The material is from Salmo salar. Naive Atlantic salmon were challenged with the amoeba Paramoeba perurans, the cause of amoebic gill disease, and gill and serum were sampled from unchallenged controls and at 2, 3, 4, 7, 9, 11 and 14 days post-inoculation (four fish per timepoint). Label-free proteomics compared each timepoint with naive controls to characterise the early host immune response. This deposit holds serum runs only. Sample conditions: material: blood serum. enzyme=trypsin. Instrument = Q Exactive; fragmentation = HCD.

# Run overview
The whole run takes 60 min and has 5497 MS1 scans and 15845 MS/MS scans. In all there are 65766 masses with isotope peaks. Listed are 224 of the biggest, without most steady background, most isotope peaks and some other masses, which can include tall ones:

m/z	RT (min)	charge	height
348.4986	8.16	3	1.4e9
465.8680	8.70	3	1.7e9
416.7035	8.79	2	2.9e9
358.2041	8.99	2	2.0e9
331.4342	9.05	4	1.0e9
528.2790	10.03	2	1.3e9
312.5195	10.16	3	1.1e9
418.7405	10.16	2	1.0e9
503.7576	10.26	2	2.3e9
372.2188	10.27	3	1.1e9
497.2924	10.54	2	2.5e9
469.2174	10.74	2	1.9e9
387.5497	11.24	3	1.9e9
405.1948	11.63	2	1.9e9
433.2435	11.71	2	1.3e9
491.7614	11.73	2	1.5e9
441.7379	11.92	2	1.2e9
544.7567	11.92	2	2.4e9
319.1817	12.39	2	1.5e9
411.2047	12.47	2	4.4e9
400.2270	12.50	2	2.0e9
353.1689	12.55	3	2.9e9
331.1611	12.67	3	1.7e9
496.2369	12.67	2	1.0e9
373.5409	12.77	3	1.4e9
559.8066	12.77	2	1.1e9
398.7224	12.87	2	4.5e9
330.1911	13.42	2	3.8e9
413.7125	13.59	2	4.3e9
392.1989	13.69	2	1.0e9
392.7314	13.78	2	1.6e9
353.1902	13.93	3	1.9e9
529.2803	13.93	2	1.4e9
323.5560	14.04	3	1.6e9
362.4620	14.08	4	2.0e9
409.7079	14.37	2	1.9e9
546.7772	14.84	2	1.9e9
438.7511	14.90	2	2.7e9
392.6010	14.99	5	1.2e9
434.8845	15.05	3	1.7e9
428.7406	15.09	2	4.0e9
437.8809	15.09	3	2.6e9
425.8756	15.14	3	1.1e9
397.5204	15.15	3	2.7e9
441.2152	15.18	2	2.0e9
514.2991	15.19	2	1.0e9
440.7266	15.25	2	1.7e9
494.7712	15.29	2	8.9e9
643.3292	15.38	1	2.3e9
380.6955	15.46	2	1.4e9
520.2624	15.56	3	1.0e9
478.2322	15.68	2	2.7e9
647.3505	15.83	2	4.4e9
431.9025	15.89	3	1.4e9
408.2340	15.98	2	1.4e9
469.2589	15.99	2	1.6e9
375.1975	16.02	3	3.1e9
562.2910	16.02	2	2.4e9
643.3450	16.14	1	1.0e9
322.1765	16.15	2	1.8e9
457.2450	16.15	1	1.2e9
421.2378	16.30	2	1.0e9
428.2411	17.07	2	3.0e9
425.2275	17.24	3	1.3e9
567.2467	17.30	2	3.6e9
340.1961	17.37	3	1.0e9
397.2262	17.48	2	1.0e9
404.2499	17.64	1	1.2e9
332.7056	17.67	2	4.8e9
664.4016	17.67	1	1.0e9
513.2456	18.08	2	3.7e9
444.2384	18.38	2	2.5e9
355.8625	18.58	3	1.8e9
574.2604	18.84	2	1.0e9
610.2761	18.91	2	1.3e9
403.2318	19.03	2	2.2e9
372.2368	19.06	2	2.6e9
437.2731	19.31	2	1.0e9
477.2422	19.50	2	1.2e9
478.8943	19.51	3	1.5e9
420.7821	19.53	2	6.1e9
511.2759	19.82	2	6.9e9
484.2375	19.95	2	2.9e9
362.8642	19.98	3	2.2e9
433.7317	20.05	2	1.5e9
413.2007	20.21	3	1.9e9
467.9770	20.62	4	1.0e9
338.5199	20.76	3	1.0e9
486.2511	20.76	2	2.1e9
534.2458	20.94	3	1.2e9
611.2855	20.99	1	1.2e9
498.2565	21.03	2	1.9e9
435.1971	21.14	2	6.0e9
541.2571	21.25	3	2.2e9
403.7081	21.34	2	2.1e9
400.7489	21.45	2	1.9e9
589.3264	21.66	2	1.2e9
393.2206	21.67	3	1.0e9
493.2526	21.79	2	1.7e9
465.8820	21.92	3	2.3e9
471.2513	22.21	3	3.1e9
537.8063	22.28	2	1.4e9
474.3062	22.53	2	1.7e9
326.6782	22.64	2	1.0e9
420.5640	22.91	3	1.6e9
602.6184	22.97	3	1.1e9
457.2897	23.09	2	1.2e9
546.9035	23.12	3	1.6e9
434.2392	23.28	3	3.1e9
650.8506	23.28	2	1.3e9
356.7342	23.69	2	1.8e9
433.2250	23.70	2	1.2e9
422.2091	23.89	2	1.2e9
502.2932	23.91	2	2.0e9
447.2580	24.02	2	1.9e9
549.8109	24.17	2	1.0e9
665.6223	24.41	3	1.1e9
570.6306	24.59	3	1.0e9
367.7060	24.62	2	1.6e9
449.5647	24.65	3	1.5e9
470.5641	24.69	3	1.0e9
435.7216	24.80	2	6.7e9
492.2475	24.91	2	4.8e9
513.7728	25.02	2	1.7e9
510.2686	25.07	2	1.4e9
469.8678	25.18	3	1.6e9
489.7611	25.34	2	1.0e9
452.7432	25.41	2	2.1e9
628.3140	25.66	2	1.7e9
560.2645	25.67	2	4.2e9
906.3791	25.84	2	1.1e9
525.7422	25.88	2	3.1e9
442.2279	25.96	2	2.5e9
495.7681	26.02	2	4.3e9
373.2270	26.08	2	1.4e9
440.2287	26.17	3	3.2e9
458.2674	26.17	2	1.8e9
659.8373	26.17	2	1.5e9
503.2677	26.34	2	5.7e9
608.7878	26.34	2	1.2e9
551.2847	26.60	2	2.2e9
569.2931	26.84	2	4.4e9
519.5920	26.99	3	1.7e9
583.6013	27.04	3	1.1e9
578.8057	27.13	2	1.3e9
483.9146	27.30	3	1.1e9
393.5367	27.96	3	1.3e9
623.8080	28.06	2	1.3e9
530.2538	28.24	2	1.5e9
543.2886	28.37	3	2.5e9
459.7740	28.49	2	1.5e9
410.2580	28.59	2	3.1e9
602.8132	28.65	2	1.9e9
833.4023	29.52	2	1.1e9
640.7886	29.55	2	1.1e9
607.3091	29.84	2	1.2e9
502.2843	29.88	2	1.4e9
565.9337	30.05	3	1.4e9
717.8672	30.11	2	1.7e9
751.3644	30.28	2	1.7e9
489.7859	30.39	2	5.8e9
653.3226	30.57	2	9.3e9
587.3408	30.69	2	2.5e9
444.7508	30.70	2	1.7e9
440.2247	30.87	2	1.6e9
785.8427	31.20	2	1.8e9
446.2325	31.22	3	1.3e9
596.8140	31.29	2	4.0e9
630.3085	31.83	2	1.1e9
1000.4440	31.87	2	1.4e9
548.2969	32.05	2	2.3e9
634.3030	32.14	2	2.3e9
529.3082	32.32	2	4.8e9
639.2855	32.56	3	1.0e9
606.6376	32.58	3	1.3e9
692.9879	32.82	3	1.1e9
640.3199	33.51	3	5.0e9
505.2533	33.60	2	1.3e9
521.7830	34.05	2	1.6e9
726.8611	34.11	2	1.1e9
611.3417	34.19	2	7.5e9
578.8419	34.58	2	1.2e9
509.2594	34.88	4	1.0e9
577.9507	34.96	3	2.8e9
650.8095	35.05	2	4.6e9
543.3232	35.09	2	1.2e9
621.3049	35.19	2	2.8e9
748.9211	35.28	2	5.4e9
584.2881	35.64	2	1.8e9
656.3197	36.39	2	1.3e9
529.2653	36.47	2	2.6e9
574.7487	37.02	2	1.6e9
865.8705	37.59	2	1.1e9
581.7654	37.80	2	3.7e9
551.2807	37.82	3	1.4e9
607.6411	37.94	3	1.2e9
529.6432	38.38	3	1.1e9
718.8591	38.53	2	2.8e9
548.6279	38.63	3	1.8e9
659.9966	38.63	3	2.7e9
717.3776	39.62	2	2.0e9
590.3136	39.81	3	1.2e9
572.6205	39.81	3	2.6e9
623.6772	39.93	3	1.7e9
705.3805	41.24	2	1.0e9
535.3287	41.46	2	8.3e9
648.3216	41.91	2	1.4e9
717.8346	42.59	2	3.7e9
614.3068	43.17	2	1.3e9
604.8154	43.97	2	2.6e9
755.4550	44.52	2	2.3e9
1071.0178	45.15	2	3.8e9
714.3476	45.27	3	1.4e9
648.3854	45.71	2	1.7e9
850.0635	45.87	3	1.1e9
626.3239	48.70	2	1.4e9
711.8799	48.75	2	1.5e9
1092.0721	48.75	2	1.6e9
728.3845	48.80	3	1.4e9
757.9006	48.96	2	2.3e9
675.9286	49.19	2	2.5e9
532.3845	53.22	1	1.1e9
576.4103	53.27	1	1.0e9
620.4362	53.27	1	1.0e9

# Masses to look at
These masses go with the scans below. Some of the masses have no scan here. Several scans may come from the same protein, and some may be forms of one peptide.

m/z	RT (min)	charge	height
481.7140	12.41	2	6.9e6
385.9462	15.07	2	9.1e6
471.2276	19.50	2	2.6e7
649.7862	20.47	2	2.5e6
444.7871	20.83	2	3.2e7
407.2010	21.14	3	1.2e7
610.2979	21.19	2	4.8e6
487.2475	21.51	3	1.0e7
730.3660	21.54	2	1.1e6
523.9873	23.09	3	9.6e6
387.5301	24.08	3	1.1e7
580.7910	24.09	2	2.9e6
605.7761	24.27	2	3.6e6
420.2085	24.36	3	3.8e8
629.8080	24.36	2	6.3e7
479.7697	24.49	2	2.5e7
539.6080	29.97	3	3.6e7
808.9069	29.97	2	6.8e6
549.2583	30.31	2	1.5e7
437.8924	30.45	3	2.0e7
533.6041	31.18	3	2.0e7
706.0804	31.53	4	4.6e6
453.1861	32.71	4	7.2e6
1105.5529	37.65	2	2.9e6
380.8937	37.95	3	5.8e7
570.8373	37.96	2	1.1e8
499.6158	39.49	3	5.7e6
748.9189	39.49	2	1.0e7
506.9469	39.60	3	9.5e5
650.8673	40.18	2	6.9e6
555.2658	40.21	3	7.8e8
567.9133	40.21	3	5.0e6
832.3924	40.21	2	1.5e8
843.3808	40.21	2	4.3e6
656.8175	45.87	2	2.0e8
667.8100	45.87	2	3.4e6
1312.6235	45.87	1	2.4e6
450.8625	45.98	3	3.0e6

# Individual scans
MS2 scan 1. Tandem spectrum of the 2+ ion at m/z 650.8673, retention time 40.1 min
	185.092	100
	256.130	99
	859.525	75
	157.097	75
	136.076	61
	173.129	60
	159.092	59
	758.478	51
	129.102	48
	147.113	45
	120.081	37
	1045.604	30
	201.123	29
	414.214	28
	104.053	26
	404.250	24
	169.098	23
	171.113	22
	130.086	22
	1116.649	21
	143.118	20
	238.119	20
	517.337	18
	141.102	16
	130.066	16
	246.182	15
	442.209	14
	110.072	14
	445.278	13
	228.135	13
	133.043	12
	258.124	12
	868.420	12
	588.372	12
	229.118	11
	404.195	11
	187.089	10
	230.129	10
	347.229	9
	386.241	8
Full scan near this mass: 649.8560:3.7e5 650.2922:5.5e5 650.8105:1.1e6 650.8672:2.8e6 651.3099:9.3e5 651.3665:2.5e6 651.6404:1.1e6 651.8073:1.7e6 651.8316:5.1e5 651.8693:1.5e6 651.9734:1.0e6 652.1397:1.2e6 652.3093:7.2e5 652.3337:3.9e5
Suggested sequence: SPAWTGLALGTVK
Estimated probability: 0.99
Peak labels:
mz,ion
185.092,b2
256.130,b3
859.525,y9
157.097,a2
173.129,int(TV-CO)
159.092,immonium W
758.478,y8
129.102,y1-H2O
147.113,y1
1045.604,y10
201.123,int(TV)
414.214,a4
404.250,y4
169.098,int(PA)
171.113,int(GL)
130.086,y1-NH3
1116.649,y11
143.118,int(GL-CO)
238.119,b3-H2O
517.337,y5
141.102,int(PA-CO)
246.182,y2
442.209,b4
228.135,a3
258.124,int(AW)
588.372,y6
230.129,int(AW-CO)
347.229,y3
386.241,y4-H2O

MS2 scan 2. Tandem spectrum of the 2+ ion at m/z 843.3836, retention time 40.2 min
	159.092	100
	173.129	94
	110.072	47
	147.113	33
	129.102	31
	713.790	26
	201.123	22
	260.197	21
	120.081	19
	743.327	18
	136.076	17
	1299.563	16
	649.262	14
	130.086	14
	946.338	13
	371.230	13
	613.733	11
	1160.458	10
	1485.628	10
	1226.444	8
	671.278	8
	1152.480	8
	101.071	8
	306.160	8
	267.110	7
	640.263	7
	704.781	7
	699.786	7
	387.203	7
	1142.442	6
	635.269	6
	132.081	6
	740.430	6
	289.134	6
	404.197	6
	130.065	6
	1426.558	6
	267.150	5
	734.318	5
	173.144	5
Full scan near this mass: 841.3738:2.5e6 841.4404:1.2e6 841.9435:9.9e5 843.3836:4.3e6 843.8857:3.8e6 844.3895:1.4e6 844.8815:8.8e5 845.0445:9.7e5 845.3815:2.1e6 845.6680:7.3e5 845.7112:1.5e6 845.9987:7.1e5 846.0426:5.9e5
Suggested sequence: TVWFDC(cam)DLTHEIK with a sodium ion in place of a proton (+21.982 Da); the site is not settled
Estimated probability: 0.90
Peak labels:
mz,ion
159.092,immonium W
173.129,a2
110.072,immonium H
147.113,y1
129.102,y1-H2O
713.790,b11++
201.123,b2
260.197,y2
120.081,immonium F
743.327,y11++
1299.563,y10
649.262,b10++
130.086,y1-NH3
946.338,b7
371.230,y3-H2O
1160.458,b9
1485.628,y11
267.110,int(HE)
640.263,b10-H2O++
704.781,b11-H2O++
387.203,b3
740.430,y6
1426.558,b11
734.318,y11-H2O++

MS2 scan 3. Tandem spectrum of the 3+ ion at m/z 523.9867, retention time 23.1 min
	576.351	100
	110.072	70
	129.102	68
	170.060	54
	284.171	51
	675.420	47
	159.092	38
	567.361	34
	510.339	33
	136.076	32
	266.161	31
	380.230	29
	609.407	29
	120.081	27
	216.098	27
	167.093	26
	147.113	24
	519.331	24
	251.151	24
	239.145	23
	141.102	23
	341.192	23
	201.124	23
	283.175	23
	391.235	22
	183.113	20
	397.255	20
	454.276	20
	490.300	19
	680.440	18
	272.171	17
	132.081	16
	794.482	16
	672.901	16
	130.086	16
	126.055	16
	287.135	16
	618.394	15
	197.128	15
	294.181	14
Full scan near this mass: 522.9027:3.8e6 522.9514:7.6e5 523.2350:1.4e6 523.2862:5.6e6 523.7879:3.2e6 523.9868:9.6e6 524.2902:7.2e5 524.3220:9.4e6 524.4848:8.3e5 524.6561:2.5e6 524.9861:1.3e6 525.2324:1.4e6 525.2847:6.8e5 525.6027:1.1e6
Suggested sequence: K(cam)PPPVVTNAVIIHK
Estimated probability: 0.35
Also possible: (cam)-KPPPVVTNAVIIHK, 0.05; another sequence or form, 0.60
The fragments leave the site open.
Peak labels under the best match:
mz,ion
576.351,b5
110.072,immonium H
129.102,y1-H2O
284.171,y2
675.420,b6
510.339,y4
266.161,y2-H2O
380.230,b3
609.407,y5
216.098,int(TN)
147.113,y1
251.151,int(IH)
239.145,b4++
201.124,int(VT)
283.175,b2
391.235,int(PPPV)
183.113,int(VT-H2O)
397.255,y3
490.300,int(PPPVV)
680.440,y6
794.482,y7
130.086,y1-NH3
287.135,int(TNA)
197.128,int(PV)
294.181,int(PPV)

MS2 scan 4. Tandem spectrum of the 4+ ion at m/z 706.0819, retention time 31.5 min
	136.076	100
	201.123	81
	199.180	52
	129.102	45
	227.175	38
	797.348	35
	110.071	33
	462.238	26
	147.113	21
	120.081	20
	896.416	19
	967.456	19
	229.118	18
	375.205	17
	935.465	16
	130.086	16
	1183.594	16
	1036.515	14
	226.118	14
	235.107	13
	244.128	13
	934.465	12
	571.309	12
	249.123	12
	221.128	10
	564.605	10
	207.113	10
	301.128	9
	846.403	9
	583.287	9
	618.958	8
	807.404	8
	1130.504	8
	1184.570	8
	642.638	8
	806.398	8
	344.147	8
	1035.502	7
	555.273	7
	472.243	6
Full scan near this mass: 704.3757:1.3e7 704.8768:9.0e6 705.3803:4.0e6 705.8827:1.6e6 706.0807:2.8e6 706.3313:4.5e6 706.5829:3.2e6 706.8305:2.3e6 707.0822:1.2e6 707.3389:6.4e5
Suggested sequence: DLDKVQATYNKDYHYAVGYDSPMK
Estimated probability: 0.90
Peak labels:
mz,ion
136.076,immonium Y
201.123,a2
129.102,y1-H2O
797.348,y7
110.071,immonium H
462.238,y4
147.113,y1
896.416,y8
967.456,y9
229.118,b2
375.205,y3
130.086,y1-NH3
235.107,int(YA)
244.128,int(DK)
571.309,b5
564.605,b14+++
207.113,int(YA-CO)
301.128,int(YH)
846.403,b14++
618.958,b15+++
642.638,b16+++
344.147,b3
472.243,b4

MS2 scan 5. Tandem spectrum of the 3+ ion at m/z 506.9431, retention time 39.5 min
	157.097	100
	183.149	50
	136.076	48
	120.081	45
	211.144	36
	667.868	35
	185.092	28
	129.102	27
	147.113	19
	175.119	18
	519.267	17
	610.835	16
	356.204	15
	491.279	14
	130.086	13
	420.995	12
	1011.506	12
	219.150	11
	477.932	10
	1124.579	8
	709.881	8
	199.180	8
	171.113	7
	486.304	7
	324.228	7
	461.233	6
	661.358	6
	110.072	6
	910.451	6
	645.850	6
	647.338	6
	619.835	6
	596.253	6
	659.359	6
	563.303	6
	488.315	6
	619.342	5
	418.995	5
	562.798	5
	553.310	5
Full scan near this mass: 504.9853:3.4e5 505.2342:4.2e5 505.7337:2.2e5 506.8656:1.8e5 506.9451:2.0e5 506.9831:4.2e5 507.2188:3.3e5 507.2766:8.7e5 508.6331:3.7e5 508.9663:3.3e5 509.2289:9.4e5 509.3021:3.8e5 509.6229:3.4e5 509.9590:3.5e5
Suggested sequence: no peptide assigned

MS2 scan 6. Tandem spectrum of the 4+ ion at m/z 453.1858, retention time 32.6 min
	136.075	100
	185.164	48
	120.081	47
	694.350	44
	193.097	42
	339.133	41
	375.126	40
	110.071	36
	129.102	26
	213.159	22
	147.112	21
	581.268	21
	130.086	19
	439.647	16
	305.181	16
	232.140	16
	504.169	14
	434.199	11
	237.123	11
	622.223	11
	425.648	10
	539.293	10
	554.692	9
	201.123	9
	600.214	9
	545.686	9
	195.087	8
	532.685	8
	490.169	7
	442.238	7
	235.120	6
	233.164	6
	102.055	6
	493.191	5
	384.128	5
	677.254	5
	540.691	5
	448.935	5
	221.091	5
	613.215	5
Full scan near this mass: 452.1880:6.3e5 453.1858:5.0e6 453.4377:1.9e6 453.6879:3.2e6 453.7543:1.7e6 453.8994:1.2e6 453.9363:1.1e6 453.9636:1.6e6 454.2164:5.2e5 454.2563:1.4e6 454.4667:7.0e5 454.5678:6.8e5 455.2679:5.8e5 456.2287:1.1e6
Suggested sequence: GYFDLDEETYPHGTK + a calcium ion in place of two protons (+37.947 Da) (site open)
Estimated probability: 0.40
Also possible: another sequence or form, 0.60
Peak labels:
mz,ion
136.075,immonium Y
120.081,immonium F
193.097,a2
110.071,immonium H
129.102,y1-H2O
147.112,y1
130.086,y1-NH3
305.181,y3
539.293,y5
195.087,int(HG)
442.238,y4
235.120,int(PH)
102.055,immonium E
221.091,b2

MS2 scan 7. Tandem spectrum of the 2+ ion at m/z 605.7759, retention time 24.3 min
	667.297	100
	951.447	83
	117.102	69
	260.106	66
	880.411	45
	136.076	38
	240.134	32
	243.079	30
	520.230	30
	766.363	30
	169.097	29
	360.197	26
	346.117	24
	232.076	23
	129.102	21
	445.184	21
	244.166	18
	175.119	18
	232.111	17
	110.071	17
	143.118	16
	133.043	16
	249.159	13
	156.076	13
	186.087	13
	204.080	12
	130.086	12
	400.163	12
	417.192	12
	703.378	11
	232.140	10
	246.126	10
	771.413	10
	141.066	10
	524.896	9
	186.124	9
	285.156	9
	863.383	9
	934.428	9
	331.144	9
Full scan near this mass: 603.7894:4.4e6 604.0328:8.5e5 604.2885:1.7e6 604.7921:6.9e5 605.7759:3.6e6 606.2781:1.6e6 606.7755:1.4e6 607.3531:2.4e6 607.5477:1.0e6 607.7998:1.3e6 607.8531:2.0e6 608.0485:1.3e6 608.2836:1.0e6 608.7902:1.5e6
Suggested sequence: VC(cam)ANVFC(cam)GAGR
Estimated probability: 0.99
Peak labels:
mz,ion
667.297,y6
951.447,y9
260.106,b2
880.411,y8
520.230,y5
766.363,y7
360.197,y4
346.117,int(C(cam)AN)
232.076,int(C(cam)A)
445.184,b4
175.119,y1
232.111,a2
133.043,immonium C(cam)
186.087,int(AN)
204.080,int(C(cam)A-CO)
417.192,a4
232.140,y2
285.156,int(ANV)
863.383,y8-NH3
934.428,y9-NH3
331.144,b3

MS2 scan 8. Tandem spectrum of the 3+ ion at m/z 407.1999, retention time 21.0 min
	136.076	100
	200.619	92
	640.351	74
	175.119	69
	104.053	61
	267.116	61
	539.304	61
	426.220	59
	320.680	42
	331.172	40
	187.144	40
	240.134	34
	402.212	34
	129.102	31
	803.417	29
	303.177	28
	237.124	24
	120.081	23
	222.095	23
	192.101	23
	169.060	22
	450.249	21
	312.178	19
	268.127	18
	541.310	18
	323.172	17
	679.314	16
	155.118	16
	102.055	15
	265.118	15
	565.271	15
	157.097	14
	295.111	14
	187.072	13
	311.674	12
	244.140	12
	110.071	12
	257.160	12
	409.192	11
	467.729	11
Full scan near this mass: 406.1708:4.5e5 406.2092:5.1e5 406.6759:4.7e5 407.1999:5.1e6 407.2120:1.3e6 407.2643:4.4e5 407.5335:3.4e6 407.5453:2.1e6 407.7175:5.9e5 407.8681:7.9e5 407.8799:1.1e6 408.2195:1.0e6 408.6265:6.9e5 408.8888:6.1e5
Suggested sequence: EGVMYTINHR
Estimated probability: 0.99
Peak labels:
mz,ion
136.076,immonium Y
640.351,y5
175.119,y1
104.053,immonium M
267.116,int(MY-CO)
539.304,y4
426.220,y3
320.680,y5++
402.212,y6++
129.102,int(GV-CO)
803.417,y6
237.124,int(YT-CO)
169.060,b2-H2O
312.178,y2
268.127,b3-H2O
102.055,a1
265.118,int(YT)
157.097,int(GV)
295.111,int(MY)
187.072,b2
311.674,y5-H2O++
110.071,immonium H
409.192,y3-NH3
467.729,y7++

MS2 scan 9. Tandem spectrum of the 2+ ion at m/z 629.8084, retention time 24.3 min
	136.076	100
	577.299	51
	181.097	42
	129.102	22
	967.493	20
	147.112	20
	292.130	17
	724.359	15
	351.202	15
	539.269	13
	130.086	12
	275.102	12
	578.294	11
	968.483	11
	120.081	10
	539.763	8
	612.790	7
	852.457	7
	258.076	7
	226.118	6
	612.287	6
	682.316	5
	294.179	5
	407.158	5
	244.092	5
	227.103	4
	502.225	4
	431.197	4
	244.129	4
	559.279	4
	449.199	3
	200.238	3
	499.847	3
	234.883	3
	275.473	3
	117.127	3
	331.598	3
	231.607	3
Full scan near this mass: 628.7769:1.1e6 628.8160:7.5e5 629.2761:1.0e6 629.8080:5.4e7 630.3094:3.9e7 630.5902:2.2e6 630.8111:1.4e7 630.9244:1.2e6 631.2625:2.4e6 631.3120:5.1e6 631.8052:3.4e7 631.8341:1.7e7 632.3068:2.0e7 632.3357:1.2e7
Suggested sequence: YQDKFPEGFK
Estimated probability: 0.99
Peak labels:
mz,ion
136.076,immonium Y
577.299,y5
129.102,y1-H2O
967.493,y8
147.112,y1
292.130,b2
724.359,y6
351.202,y3
539.269,y9-H2O++
130.086,y1-NH3
275.102,b2-NH3
120.081,immonium F
539.763,y9-NH3++
852.457,y7
682.316,b5
294.179,y2
407.158,b3
244.092,int(QD)
227.103,int(PE)
244.129,int(DK)
559.279,y5-H2O

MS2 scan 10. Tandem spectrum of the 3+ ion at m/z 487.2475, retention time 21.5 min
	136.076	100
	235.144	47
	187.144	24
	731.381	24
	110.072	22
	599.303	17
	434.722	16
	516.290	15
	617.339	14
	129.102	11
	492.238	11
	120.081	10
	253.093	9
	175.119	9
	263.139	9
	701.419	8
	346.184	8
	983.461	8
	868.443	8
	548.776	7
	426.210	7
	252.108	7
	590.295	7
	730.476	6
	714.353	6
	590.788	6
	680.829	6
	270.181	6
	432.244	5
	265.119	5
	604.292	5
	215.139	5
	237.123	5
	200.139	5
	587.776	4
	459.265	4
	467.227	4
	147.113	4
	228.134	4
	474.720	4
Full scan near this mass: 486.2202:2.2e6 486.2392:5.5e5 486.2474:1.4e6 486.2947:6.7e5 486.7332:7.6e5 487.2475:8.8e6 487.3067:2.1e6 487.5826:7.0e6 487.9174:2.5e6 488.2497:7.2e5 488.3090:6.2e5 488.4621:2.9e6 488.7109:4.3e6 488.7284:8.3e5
Suggested sequence: VYTLDHNTGLGNR
Estimated probability: 0.99
Peak labels:
mz,ion
136.076,immonium Y
235.144,a2
187.144,int(TL-CO)
731.381,y7
110.072,immonium H
599.303,y11++
434.722,y8++
516.290,y5
617.339,y6
492.238,y9++
253.093,int(DH)
175.119,y1
263.139,b2
346.184,y3
983.461,y9
868.443,y8
548.776,y10++
426.210,y8-NH3++
252.108,int(HN)
590.295,y11-H2O++
714.353,y7-NH3
590.788,y11-NH3++
680.829,y12++
265.119,int(YT)
215.139,int(TL)
237.123,int(YT-CO)
459.265,y4
467.227,int(TLDH)
228.134,int(GLG)

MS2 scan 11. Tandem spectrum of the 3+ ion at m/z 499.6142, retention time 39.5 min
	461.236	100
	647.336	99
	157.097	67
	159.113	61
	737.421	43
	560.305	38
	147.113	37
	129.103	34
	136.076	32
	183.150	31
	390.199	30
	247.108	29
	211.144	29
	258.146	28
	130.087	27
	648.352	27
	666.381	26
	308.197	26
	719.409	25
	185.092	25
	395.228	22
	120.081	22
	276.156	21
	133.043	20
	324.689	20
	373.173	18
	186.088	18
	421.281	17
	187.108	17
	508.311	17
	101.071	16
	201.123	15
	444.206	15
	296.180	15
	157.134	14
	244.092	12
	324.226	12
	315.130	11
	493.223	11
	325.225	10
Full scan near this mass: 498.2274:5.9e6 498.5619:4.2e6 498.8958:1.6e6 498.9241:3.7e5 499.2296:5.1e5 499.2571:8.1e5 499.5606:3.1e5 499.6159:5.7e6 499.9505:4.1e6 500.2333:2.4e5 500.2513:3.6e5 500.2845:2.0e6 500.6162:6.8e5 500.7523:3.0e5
Suggested sequence: SPPLLTGALSVANEK
Estimated probability: 0.99
Peak labels:
mz,ion
461.236,y4
647.336,y6
157.097,a2
159.113,int(SV-CO)
737.421,b8
560.305,y5
147.113,y1
129.103,y1-H2O
183.150,int(PL-CO)
390.199,y3
211.144,int(PL)
258.146,y2-H2O
130.087,y1-NH3
666.381,b7
308.197,int(PPL)
719.409,b8-H2O
185.092,b2
395.228,b4
276.156,y2
373.173,y3-NH3
186.088,int(AN)
421.281,int(PPLL)
187.108,int(SV)
508.311,b5
201.123,int(LS)
444.206,y4-NH3
244.092,int(NE)
324.226,int(PLL)
315.130,int(ANE)

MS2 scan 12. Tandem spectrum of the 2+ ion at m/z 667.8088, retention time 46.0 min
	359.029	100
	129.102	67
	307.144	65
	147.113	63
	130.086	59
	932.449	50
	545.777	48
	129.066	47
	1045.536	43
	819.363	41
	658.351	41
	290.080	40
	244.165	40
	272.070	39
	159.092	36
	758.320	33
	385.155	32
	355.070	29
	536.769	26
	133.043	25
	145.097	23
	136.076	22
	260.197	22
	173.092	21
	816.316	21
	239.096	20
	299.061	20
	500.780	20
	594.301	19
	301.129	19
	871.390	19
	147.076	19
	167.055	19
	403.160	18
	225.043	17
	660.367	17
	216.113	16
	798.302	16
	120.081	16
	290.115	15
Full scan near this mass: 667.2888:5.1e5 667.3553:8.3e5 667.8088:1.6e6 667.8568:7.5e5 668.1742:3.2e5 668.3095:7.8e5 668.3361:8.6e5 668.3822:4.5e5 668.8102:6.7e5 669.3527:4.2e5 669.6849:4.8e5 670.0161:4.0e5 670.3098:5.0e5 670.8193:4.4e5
Suggested sequence: EC(cam)LLYDLVC(cam)K plus a sodium ion in place of a proton (+21.982 Da), site not determined
Estimated probability: 0.90
Peak labels:
mz,ion
129.102,y1-H2O
307.144,y2
147.113,y1
130.086,y1-NH3
932.449,y7
1045.536,y8
819.363,y6
290.080,b2
272.070,b2-H2O
385.155,b3-H2O
133.043,immonium C(cam)
136.076,immonium Y
816.316,b6
403.160,b3
798.302,b6-H2O
290.115,y2-NH3

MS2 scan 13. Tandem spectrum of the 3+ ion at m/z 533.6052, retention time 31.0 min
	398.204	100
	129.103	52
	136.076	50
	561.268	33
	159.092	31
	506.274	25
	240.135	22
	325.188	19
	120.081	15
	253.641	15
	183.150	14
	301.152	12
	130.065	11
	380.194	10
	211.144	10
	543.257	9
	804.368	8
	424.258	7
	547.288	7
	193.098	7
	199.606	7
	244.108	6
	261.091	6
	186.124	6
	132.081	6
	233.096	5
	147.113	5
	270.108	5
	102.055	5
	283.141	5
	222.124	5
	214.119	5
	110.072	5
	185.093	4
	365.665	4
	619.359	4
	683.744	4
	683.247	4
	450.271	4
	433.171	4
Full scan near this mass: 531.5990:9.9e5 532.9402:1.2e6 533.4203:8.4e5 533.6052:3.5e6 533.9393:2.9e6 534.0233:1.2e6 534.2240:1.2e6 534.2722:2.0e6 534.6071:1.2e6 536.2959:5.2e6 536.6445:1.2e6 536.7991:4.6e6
Suggested sequence: EKPLNVNGWYPN(-nh3)GK
Estimated probability: 0.40
Also possible: another sequence or form, 0.60
Peak labels:
mz,ion
398.204,y4
129.103,y1-H2O
136.076,immonium Y
561.268,y5
159.092,immonium W
240.135,b2-H2O
325.188,int(PLN)
183.150,int(PL-CO)
301.152,y3
380.194,y4-H2O
211.144,int(PL)
804.368,y7
424.258,int(PLNV)
199.606,y4++
244.108,int(GW)
186.124,y2-H2O
147.113,y1
102.055,a1
283.141,y3-H2O
214.119,int(NV)
365.665,y6-NH3++
450.271,b4-H2O

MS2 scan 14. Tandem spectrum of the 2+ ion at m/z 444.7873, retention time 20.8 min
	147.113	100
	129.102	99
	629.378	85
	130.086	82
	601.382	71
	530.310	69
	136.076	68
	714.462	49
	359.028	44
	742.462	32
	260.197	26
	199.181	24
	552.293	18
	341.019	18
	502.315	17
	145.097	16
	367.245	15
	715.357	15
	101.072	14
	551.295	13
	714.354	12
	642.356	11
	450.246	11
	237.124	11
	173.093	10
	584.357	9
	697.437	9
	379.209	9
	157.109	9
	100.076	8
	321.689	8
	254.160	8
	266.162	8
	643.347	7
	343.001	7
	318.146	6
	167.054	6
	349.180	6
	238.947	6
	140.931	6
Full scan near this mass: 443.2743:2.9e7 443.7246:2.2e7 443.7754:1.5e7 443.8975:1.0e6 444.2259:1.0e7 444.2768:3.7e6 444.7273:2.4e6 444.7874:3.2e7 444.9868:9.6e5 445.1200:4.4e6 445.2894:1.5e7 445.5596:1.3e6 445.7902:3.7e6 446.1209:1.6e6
Suggested sequence: RPLYVLK
Estimated probability: 0.98
Peak labels:
mz,ion
147.113,y1
129.102,y1-H2O
629.378,b5
130.086,y1-NH3
601.382,a5
530.310,b4
136.076,immonium Y
714.462,a6
742.462,b6
260.197,y2
502.315,a4
367.245,b3
254.160,b2
Probably co-isolated: ATYTAFGR (2+, m/z 443.72): b2 173.093, y3 379.209, y4 450.246, y5 551.295, y6 714.354

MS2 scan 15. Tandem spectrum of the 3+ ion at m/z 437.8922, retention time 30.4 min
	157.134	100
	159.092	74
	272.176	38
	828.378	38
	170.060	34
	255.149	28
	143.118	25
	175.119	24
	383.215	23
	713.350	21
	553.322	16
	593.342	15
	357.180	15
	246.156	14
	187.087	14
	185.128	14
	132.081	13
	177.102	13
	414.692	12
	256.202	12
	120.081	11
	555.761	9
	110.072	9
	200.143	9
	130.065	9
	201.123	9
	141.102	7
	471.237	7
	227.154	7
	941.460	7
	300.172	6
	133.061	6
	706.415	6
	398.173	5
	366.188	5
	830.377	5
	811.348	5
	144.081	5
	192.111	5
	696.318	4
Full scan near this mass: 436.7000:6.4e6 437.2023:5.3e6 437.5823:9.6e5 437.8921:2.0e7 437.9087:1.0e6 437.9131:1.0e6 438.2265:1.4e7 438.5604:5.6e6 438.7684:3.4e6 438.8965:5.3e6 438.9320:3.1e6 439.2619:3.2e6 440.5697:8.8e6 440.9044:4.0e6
Suggested sequence: AIWIDC(cam)GIHAR
Estimated probability: 0.99
Peak labels:
mz,ion
157.134,a2
159.092,immonium W
272.176,int(IW-CO)
828.378,y7
175.119,y1
383.215,y3
713.350,y6
553.322,y5
357.180,y6++
246.156,y2
185.128,b2
414.692,y7++
555.761,y9-NH3++
110.072,immonium H
471.237,y8++
941.460,y8
300.172,int(IW)
366.188,y3-NH3
811.348,y7-NH3
192.111,y3++
696.318,y6-NH3

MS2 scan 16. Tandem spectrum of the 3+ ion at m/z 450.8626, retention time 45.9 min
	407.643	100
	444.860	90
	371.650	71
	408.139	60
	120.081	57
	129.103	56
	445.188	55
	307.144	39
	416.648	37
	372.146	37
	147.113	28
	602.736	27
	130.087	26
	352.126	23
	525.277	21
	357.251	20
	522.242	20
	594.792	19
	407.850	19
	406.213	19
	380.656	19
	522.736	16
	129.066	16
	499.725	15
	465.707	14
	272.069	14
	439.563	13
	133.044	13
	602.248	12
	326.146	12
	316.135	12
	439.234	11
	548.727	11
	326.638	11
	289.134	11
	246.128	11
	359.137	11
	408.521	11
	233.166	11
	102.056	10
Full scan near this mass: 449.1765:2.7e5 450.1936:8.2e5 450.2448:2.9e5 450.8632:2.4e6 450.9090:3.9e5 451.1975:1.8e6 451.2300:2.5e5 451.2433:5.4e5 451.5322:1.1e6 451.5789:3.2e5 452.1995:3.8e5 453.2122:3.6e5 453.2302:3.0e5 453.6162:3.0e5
Suggested sequence: EC(cam)LLYDLVC(cam)K with a calcium ion in place of two protons (+37.947 Da); the site is not settled
Estimated probability: 0.40
Also possible: another sequence or form, 0.60
Peak labels:
mz,ion
444.860,precursor-H2O+++
129.103,y1-H2O
445.188,precursor-NH3+++
307.144,y2
147.113,y1
130.087,y1-NH3
522.242,y8-H2O++
407.850,y9+++
406.213,y3
522.736,y8-NH3++
465.707,y7-H2O++
272.069,b2-H2O
133.044,immonium C(cam)
289.134,y2-H2O
102.056,a1

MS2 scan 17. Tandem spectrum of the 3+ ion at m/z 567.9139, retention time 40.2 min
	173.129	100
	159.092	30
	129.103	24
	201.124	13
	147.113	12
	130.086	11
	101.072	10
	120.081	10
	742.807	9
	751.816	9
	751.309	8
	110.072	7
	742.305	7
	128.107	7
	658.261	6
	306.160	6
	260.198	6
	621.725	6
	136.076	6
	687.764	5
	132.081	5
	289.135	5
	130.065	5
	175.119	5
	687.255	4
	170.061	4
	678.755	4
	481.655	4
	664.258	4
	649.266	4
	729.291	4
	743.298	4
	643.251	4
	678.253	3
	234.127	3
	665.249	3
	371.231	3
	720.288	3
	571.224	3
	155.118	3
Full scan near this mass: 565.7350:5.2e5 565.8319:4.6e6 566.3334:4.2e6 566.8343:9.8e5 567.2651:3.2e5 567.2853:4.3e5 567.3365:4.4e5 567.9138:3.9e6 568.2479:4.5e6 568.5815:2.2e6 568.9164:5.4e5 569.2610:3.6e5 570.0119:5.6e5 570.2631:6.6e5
Suggested sequence: TVWFDC(cam)DLTHEIK with a calcium ion in place of two protons (+37.947 Da) (unlocalised)
Estimated probability: 0.40
Also possible: another sequence or form, 0.60
Peak labels:
mz,ion
173.129,a2
159.092,immonium W
129.103,y1-H2O
201.124,b2
147.113,y1
130.086,y1-NH3
120.081,immonium F
742.807,y11-H2O++ iso1
751.816,y11++ iso1
751.309,y11++
110.072,immonium H
742.305,y11-H2O++
260.198,y2
649.266,y10-H2O++
371.231,y3-H2O

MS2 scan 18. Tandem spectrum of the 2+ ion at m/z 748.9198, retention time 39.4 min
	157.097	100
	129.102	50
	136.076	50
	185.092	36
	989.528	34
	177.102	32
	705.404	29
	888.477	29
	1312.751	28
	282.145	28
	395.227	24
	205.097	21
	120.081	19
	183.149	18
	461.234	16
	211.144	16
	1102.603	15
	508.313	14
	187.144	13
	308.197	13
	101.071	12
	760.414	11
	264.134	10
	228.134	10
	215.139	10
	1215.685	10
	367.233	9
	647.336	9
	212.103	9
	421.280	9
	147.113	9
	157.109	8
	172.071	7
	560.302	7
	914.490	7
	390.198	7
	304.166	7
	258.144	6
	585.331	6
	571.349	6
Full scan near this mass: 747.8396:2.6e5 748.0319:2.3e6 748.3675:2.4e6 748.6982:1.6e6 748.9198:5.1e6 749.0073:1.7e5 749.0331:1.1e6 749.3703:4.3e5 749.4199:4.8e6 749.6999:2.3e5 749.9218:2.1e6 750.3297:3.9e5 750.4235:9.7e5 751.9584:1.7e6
Same neutral mass as scan 11, at another charge and at about the same time. Recurring here: scan 11's b2, b4, b5, y1, y3, y4, y5 and y6.
Suggested sequence: SPPLLTGALSVANEK
Estimated probability: 0.99
Peak labels:
mz,ion
157.097,a2
129.102,y1-H2O
185.092,b2
989.528,y10
705.404,y14++
888.477,y9
1312.751,y13
282.145,b3
395.227,b4
183.149,int(PL-CO)
461.234,y4
211.144,int(PL)
1102.603,y11
508.313,b5
187.144,int(LT-CO)
308.197,int(PPL)
760.414,y7
264.134,b3-H2O
215.139,int(LT)
1215.685,y12
367.233,a4
647.336,y6
421.280,int(PPLL)
147.113,y1
560.302,y5
390.198,y3
258.144,y2-H2O

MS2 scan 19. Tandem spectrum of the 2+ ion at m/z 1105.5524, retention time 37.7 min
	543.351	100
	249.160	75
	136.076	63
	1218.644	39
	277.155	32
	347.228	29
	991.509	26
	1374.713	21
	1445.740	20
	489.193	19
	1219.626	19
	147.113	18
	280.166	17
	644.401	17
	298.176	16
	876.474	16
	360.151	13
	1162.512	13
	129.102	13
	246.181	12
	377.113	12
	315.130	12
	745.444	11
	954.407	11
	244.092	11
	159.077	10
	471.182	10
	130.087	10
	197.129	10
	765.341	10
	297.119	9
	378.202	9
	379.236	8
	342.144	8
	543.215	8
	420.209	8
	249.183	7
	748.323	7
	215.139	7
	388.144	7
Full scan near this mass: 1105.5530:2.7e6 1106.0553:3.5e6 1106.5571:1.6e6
Suggested sequence: YITGSNEAGVNIDMTTPVTVK
Estimated probability: 0.99
Peak labels:
mz,ion
543.351,y5
249.160,a2
136.076,immonium Y
1218.644,y11
277.155,b2
347.228,y3
991.509,y9
1374.713,y13
147.113,y1
280.166,int(TPV-H2O)
644.401,y6
298.176,int(TPV)
876.474,y8
360.151,int(TGSN)
129.102,y1-H2O
246.181,y2
315.130,int(NEA)
745.444,y7
244.092,int(NE)
159.077,int(TG)
130.087,y1-NH3
197.129,int(PV)
765.341,b7
297.119,int(NEA-H2O)
378.202,b3
748.323,b7-NH3
215.139,int(IT)
388.144,int(GSNE)

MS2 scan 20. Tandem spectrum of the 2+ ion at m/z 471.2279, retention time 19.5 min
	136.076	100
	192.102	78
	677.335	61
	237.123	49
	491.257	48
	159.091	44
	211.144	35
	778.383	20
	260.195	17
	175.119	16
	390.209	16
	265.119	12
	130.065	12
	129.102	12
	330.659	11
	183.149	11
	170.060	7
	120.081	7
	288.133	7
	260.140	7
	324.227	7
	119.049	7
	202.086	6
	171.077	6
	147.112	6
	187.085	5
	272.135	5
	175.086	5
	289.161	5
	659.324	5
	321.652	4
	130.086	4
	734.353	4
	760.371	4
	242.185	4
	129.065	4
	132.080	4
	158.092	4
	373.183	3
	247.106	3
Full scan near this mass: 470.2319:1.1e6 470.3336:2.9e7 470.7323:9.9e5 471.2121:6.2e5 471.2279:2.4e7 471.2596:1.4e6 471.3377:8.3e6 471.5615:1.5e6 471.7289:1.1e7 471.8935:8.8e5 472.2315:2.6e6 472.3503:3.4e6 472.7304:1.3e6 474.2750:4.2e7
Suggested sequence: YTWTTNR
Estimated probability: 0.99
Peak labels:
mz,ion
136.076,immonium Y
677.335,y5
237.123,a2
491.257,y4
159.091,immonium W
778.383,y6
175.119,y1
390.209,y3
265.119,b2
330.659,y5-NH3++
288.133,int(TW)
260.140,int(TW-CO)
272.135,y2-NH3
289.161,y2
659.324,y5-H2O
760.371,y6-H2O
158.092,y1-NH3
373.183,y3-NH3
247.106,b2-H2O

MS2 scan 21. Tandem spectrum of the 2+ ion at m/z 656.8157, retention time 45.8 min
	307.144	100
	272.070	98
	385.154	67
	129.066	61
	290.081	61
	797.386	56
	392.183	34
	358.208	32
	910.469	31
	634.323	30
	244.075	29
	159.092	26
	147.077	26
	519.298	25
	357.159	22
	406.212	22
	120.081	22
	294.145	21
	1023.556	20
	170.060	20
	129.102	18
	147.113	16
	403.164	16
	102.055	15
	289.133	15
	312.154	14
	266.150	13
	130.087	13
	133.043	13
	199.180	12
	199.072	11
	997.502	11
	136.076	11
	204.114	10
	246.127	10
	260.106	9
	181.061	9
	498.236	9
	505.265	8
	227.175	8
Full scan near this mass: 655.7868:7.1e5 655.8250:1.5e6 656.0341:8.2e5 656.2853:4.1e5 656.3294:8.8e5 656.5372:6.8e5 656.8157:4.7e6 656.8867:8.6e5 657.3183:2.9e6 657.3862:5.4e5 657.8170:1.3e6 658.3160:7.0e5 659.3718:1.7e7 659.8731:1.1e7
Against scan 12, this peptide measures about 21.99 Da lighter. Shared peaks include that scan's b2, b3, y1 and y2. Moved by the same mass: that scan's y6 to 797.386, y7 to 910.469, y8 to 1023.556.
Suggested sequence: EC(cam)LLYDLVC(cam)K
Estimated probability: 0.99
Peak labels:
mz,ion
307.144,y2
272.070,b2-H2O
385.154,b3-H2O
290.081,b2
797.386,y6
392.183,int(LYD)
910.469,y7
634.323,y5
519.298,y4
406.212,y3
1023.556,y8
129.102,y1-H2O
147.113,y1
403.164,b3
102.055,a1
289.133,y2-H2O
130.087,y1-NH3
133.043,immonium C(cam)
199.180,int(LL-CO)
136.076,immonium Y
260.106,int(VC(cam))
498.236,b4-H2O
505.265,int(LLYD)
227.175,int(LL)

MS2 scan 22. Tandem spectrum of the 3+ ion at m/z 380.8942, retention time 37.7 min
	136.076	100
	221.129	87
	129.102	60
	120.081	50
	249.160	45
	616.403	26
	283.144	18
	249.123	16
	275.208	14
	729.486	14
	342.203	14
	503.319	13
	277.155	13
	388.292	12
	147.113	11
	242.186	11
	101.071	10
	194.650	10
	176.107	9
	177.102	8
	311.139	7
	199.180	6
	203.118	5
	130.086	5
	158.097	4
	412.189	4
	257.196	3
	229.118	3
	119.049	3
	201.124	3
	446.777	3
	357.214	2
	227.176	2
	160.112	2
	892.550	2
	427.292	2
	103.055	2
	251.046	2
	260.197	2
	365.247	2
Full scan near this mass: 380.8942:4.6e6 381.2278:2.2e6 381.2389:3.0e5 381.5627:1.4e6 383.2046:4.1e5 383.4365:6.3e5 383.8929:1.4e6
Suggested sequence: TFYLLDLKK
Estimated probability: 0.99
Peak labels:
mz,ion
136.076,immonium Y
221.129,a2
129.102,y1-H2O
120.081,immonium F
249.160,int(YL-CO)
616.403,y5
283.144,int(FY-CO)
249.123,b2
275.208,y2
729.486,y6
342.203,int(LLD)
503.319,y4
277.155,int(YL)
388.292,y3
147.113,y1
242.186,int(LK)
194.650,y3++
311.139,int(FY)
199.180,int(LL-CO)
130.086,y1-NH3
412.189,b3
257.196,y2-H2O
229.118,int(LD)
201.124,int(LD-CO)
446.777,y7++
357.214,int(DLK)
227.176,int(LL)
892.550,y7
365.247,y6++

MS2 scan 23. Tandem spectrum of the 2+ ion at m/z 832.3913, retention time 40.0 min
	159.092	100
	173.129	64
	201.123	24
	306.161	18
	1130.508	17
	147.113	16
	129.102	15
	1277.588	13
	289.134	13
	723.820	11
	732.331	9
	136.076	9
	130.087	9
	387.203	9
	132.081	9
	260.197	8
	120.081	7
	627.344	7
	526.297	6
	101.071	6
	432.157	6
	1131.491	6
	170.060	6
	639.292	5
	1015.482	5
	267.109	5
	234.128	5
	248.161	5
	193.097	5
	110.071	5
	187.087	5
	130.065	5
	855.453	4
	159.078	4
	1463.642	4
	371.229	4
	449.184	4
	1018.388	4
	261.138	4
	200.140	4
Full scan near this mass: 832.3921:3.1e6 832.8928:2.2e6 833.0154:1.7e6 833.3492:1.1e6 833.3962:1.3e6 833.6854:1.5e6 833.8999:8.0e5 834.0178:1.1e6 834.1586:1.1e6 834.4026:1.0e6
Relative to scan 2, this peptide measures about 21.98 Da lighter. Recurring here: that scan's b2, b3, y1 and y2. Moved by the same mass, divided by the ion's charge: that scan's y10 to 1277.588, y11 to 1463.642, y11++ to 732.331.
Suggested sequence: TVWFDC(cam)DLTHEIK
Estimated probability: 0.99
Peak labels:
mz,ion
159.092,immonium W
173.129,a2
201.123,b2
1130.508,y9
147.113,y1
129.102,y1-H2O
1277.588,y10
723.820,y11-NH3++
732.331,y11++
130.087,y1-NH3
387.203,b3
260.197,y2
120.081,immonium F
627.344,y5
526.297,y4
639.292,y10++
1015.482,y8
267.109,int(HE)
110.071,immonium H
855.453,y7
1463.642,y11
371.229,y3-H2O
449.184,int(WFD)

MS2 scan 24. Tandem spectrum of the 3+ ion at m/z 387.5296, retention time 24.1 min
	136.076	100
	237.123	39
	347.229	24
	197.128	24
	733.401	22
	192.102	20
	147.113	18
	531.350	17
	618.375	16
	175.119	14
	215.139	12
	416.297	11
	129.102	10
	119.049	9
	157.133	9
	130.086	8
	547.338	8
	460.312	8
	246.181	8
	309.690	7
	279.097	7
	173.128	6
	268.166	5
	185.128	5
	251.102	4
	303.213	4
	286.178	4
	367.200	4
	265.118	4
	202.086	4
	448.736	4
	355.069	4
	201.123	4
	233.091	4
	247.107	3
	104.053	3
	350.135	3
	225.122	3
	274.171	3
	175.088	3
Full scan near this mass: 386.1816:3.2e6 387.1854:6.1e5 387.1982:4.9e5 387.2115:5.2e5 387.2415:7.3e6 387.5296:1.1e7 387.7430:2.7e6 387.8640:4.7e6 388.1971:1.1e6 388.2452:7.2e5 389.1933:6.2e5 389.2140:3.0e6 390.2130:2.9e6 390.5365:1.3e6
Suggested sequence: YTYDAMLKR
Estimated probability: 0.99
Peak labels:
mz,ion
136.076,immonium Y
237.123,a2
733.401,y6
618.375,y5
175.119,y1
416.297,y3
547.338,y4
309.690,y5++
279.097,int(YD)
251.102,int(YD-CO)
303.213,y2
265.118,b2
448.736,y7++
247.107,b2-H2O
104.053,immonium M
350.135,int(YDA)
274.171,y4++

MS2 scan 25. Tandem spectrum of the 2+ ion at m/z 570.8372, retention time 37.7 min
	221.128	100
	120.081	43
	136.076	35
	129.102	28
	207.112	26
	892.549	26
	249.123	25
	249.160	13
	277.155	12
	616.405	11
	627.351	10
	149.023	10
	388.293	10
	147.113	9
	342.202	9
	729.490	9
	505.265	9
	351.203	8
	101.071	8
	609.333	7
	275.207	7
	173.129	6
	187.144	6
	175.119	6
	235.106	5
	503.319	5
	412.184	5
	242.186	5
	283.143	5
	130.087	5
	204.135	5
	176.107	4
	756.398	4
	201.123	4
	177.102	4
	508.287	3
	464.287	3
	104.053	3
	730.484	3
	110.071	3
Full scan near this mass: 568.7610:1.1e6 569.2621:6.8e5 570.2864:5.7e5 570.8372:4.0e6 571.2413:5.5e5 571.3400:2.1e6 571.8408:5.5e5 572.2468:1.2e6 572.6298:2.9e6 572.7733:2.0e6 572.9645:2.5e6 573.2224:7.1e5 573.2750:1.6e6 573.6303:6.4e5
The same neutral mass as scan 22, in a different charge state and at about the same time. Recurring here: that scan's b3, y1, y2, y3, y4, y5, y6 and y7.
Suggested sequence: TFYLLDLKK
Estimated probability: 0.99
Peak labels:
mz,ion
221.128,a2
120.081,immonium F
136.076,immonium Y
129.102,y1-H2O
892.549,y7
249.123,b2
249.160,int(YL-CO)
277.155,int(YL)
616.405,y5
388.293,y3
147.113,y1
342.202,int(LLD)
729.490,y6
505.265,int(YLLD)
275.207,y2
503.319,y4
412.184,b3
242.186,int(LK)
130.087,y1-NH3

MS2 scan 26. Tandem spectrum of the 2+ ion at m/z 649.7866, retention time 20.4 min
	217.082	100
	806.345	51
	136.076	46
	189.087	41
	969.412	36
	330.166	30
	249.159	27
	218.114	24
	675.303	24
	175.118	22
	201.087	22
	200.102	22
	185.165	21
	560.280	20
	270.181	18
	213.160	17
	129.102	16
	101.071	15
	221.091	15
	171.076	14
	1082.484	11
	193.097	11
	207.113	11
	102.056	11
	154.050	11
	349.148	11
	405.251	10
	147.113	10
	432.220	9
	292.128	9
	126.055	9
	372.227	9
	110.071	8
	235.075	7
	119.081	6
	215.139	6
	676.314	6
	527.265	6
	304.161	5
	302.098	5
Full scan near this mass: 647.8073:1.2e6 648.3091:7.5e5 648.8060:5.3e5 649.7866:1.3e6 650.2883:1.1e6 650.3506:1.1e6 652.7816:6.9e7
Suggested sequence: SELYMDQQER
Estimated probability: 0.99
Peak labels:
mz,ion
217.082,b2
806.345,y6
136.076,immonium Y
189.087,a2
969.412,y7
330.166,b3
675.303,y5
175.118,y1
560.280,y4
101.071,immonium Q
1082.484,y8
102.056,immonium E
432.220,y3
304.161,y2

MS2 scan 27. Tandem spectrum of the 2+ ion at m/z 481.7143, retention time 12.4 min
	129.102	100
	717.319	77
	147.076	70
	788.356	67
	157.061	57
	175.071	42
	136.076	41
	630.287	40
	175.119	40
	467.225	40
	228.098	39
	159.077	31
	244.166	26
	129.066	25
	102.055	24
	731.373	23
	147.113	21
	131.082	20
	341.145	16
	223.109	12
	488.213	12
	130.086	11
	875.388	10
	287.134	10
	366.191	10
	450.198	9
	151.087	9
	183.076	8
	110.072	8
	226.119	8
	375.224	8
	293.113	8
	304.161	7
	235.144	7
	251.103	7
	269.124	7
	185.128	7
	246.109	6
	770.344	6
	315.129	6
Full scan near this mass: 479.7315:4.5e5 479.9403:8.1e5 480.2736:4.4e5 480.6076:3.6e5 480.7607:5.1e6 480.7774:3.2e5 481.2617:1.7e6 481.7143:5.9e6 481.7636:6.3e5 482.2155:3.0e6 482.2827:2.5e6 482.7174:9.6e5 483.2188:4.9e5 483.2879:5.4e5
Suggested sequence: SSASYYER
Estimated probability: 0.99
Peak labels:
mz,ion
717.319,y5
147.076,a2
788.356,y6
157.061,b2-H2O
175.071,b2
136.076,immonium Y
630.287,y4
175.119,y1
467.225,y3
228.098,b3-H2O
159.077,int(SA)
102.055,immonium E
131.082,int(SA-CO)
223.109,int(SY-CO)
875.388,y7
287.134,y2-NH3
450.198,y3-NH3
293.113,int(YE)
304.161,y2
251.103,int(SY)
246.109,b3
770.344,y6-H2O
315.129,b4-H2O

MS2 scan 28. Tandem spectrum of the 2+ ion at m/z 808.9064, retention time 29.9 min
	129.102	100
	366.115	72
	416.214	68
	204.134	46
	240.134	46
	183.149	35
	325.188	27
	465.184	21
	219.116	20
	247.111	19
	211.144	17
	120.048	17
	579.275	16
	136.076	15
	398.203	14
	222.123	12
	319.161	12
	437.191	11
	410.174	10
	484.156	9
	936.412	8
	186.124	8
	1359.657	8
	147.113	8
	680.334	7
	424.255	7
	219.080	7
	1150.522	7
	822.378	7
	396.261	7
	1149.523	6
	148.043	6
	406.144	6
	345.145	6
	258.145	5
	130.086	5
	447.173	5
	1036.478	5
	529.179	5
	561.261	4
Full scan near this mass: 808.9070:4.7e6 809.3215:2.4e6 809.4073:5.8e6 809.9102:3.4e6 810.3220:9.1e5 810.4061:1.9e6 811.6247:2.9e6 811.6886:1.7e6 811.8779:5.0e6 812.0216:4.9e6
Suggested sequence: EKPLNVNGWYPN(deam)GK
Estimated probability: 0.99
Peak labels:
mz,ion
129.102,y1-H2O
416.214,y4
204.134,y2
240.134,b2-H2O
325.188,int(PLN)
579.275,y5
136.076,immonium Y
398.203,y4-H2O
319.161,y3
936.412,y8
186.124,y2-H2O
1359.657,y12
147.113,y1
680.334,y12++
424.255,int(PLNV)
1150.522,y10 iso1
822.378,y7
1149.523,y10
258.145,b2
130.086,y1-NH3

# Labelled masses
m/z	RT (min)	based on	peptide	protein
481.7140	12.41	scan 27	SSASYYER	Carboxypeptidase B2 (A0A1S3MQX7)
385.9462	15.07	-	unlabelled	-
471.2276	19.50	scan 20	YTWTTNR	Carboxypeptidase B2 (A0A1S3MQX7)
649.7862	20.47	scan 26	SELYMDQQER	Galectin-3-binding protein A (A0A1S3T456)
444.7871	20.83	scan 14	RPLYVLK	Carboxypeptidase B2 (A0A1S3MQX7)
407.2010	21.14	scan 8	EGVMYTINHR	EPD
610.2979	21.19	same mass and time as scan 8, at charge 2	EGVMYTINHR	EPD
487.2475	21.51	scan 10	VYTLDHNTGLGNR	Galectin-3-binding protein A (A0A1S3T456)
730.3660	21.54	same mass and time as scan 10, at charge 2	VYTLDHNTGLGNR	Galectin-3-binding protein A (A0A1S3T456)
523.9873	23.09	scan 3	K(cam)PPPVVTNAVIIHK (only a guess)	Complement factor H-like (A0ABM3EHC4), if the peptide is right
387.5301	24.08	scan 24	YTYDAMLKR	EPD
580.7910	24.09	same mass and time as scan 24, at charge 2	YTYDAMLKR	EPD
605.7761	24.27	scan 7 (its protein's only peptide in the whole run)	VC(cam)ANVFC(cam)GAGR	Follistatin-related protein 1 (A0A1S3MU54) (rests on one peptide)
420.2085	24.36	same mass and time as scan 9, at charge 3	YQDKFPEGFK	Complement factor H-like (A0ABM3EHC4)
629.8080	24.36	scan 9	YQDKFPEGFK	Complement factor H-like (A0ABM3EHC4)
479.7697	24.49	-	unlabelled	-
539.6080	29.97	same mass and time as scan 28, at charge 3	EKPLNVNGWYPN(deam)GK	Complement factor H-like (A0ABM3EHC4)
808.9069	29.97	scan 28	EKPLNVNGWYPN(deam)GK	Complement factor H-like (A0ABM3EHC4)
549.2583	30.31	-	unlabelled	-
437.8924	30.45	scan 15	AIWIDC(cam)GIHAR	Carboxypeptidase B2 (A0A1S3MQX7)
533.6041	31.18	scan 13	EKPLNVNGWYPN(-nh3)GK (only a guess)	Complement factor H-like (A0ABM3EHC4), if the peptide is right
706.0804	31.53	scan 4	DLDKVQATYNKDYHYAVGYDSPMK	HEBP2
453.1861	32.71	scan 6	GYFDLDEETYPHGTK, carrying a calcium ion in place of two protons (+37.947 Da) at an undetermined site (only a guess)	Complement factor H-like (A0ABM3EHC4), if the peptide is right
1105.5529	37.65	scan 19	YITGSNEAGVNIDMTTPVTVK	a variant or close relative of HEBP2
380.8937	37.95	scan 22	TFYLLDLKK	Complement factor H-like (A0ABM3EHC4)
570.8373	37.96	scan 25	TFYLLDLKK	Complement factor H-like (A0ABM3EHC4)
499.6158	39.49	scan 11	SPPLLTGALSVANEK	EPD
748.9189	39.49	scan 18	SPPLLTGALSVANEK	EPD
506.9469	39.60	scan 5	unlabelled	-
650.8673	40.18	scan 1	SPAWTGLALGTVK	Galectin-3-binding protein A (A0A1S3T456)
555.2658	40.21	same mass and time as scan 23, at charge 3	TVWFDC(cam)DLTHEIK	Complement factor H-like (A0ABM3EHC4)
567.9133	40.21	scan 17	TVWFDC(cam)DLTHEIK with a calcium ion in place of two protons (+37.947 Da); the site is not settled (only a guess)	Complement factor H-like (A0ABM3EHC4), if the peptide is right
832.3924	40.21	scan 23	TVWFDC(cam)DLTHEIK	Complement factor H-like (A0ABM3EHC4)
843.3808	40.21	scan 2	TVWFDC(cam)DLTHEIK + a sodium ion in place of a proton (+21.982 Da) (site open)	Complement factor H-like (A0ABM3EHC4)
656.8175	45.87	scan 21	EC(cam)LLYDLVC(cam)K	HEBP2
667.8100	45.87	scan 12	EC(cam)LLYDLVC(cam)K, carrying a sodium ion in place of a proton (+21.982 Da) at an undetermined site	HEBP2
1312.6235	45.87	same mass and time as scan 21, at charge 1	EC(cam)LLYDLVC(cam)K	HEBP2
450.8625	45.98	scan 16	EC(cam)LLYDLVC(cam)K with a calcium ion in place of two protons (+37.947 Da); the site is not settled (only a guess)	HEBP2, if the peptide is right

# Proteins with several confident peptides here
- Scans 1, 10 and 26: 3 peptides of Galectin-3-binding protein A (LOC106613533, A0A1S3T456). These scans cover residues 137-149, 303-315 and 375-384 of its 584 residues.
- Scans 2, 9, 22, 23, 25 and 28: 4 peptides of Complement factor H-like (LOC106598656, A0ABM3EHC4). These scans cover residues 107-133, 174-183 and 1288-1296 of its 1299 residues. Scans 3, 6, 13 and 17 may belong here too.
- Scans 4, 12, 19 and 21: 3 peptides of Heme-binding protein 1 (HEBP2, B5XAZ1) or of its close relatives. Scan 16 may belong here too.
- Scans 8, 11, 18 and 24: 3 peptides of Ependymin (EPD, B9ELZ0). These scans cover residues 24-38, 45-53 and 77-86 of its 217 residues.
- Scans 14, 15, 20 and 27: 4 peptides of Carboxypeptidase B2 (LOC106574315, A0A1S3MQX7). These scans cover residues 116-123, 157-163, 175-185 and 232-238 of its 427 residues.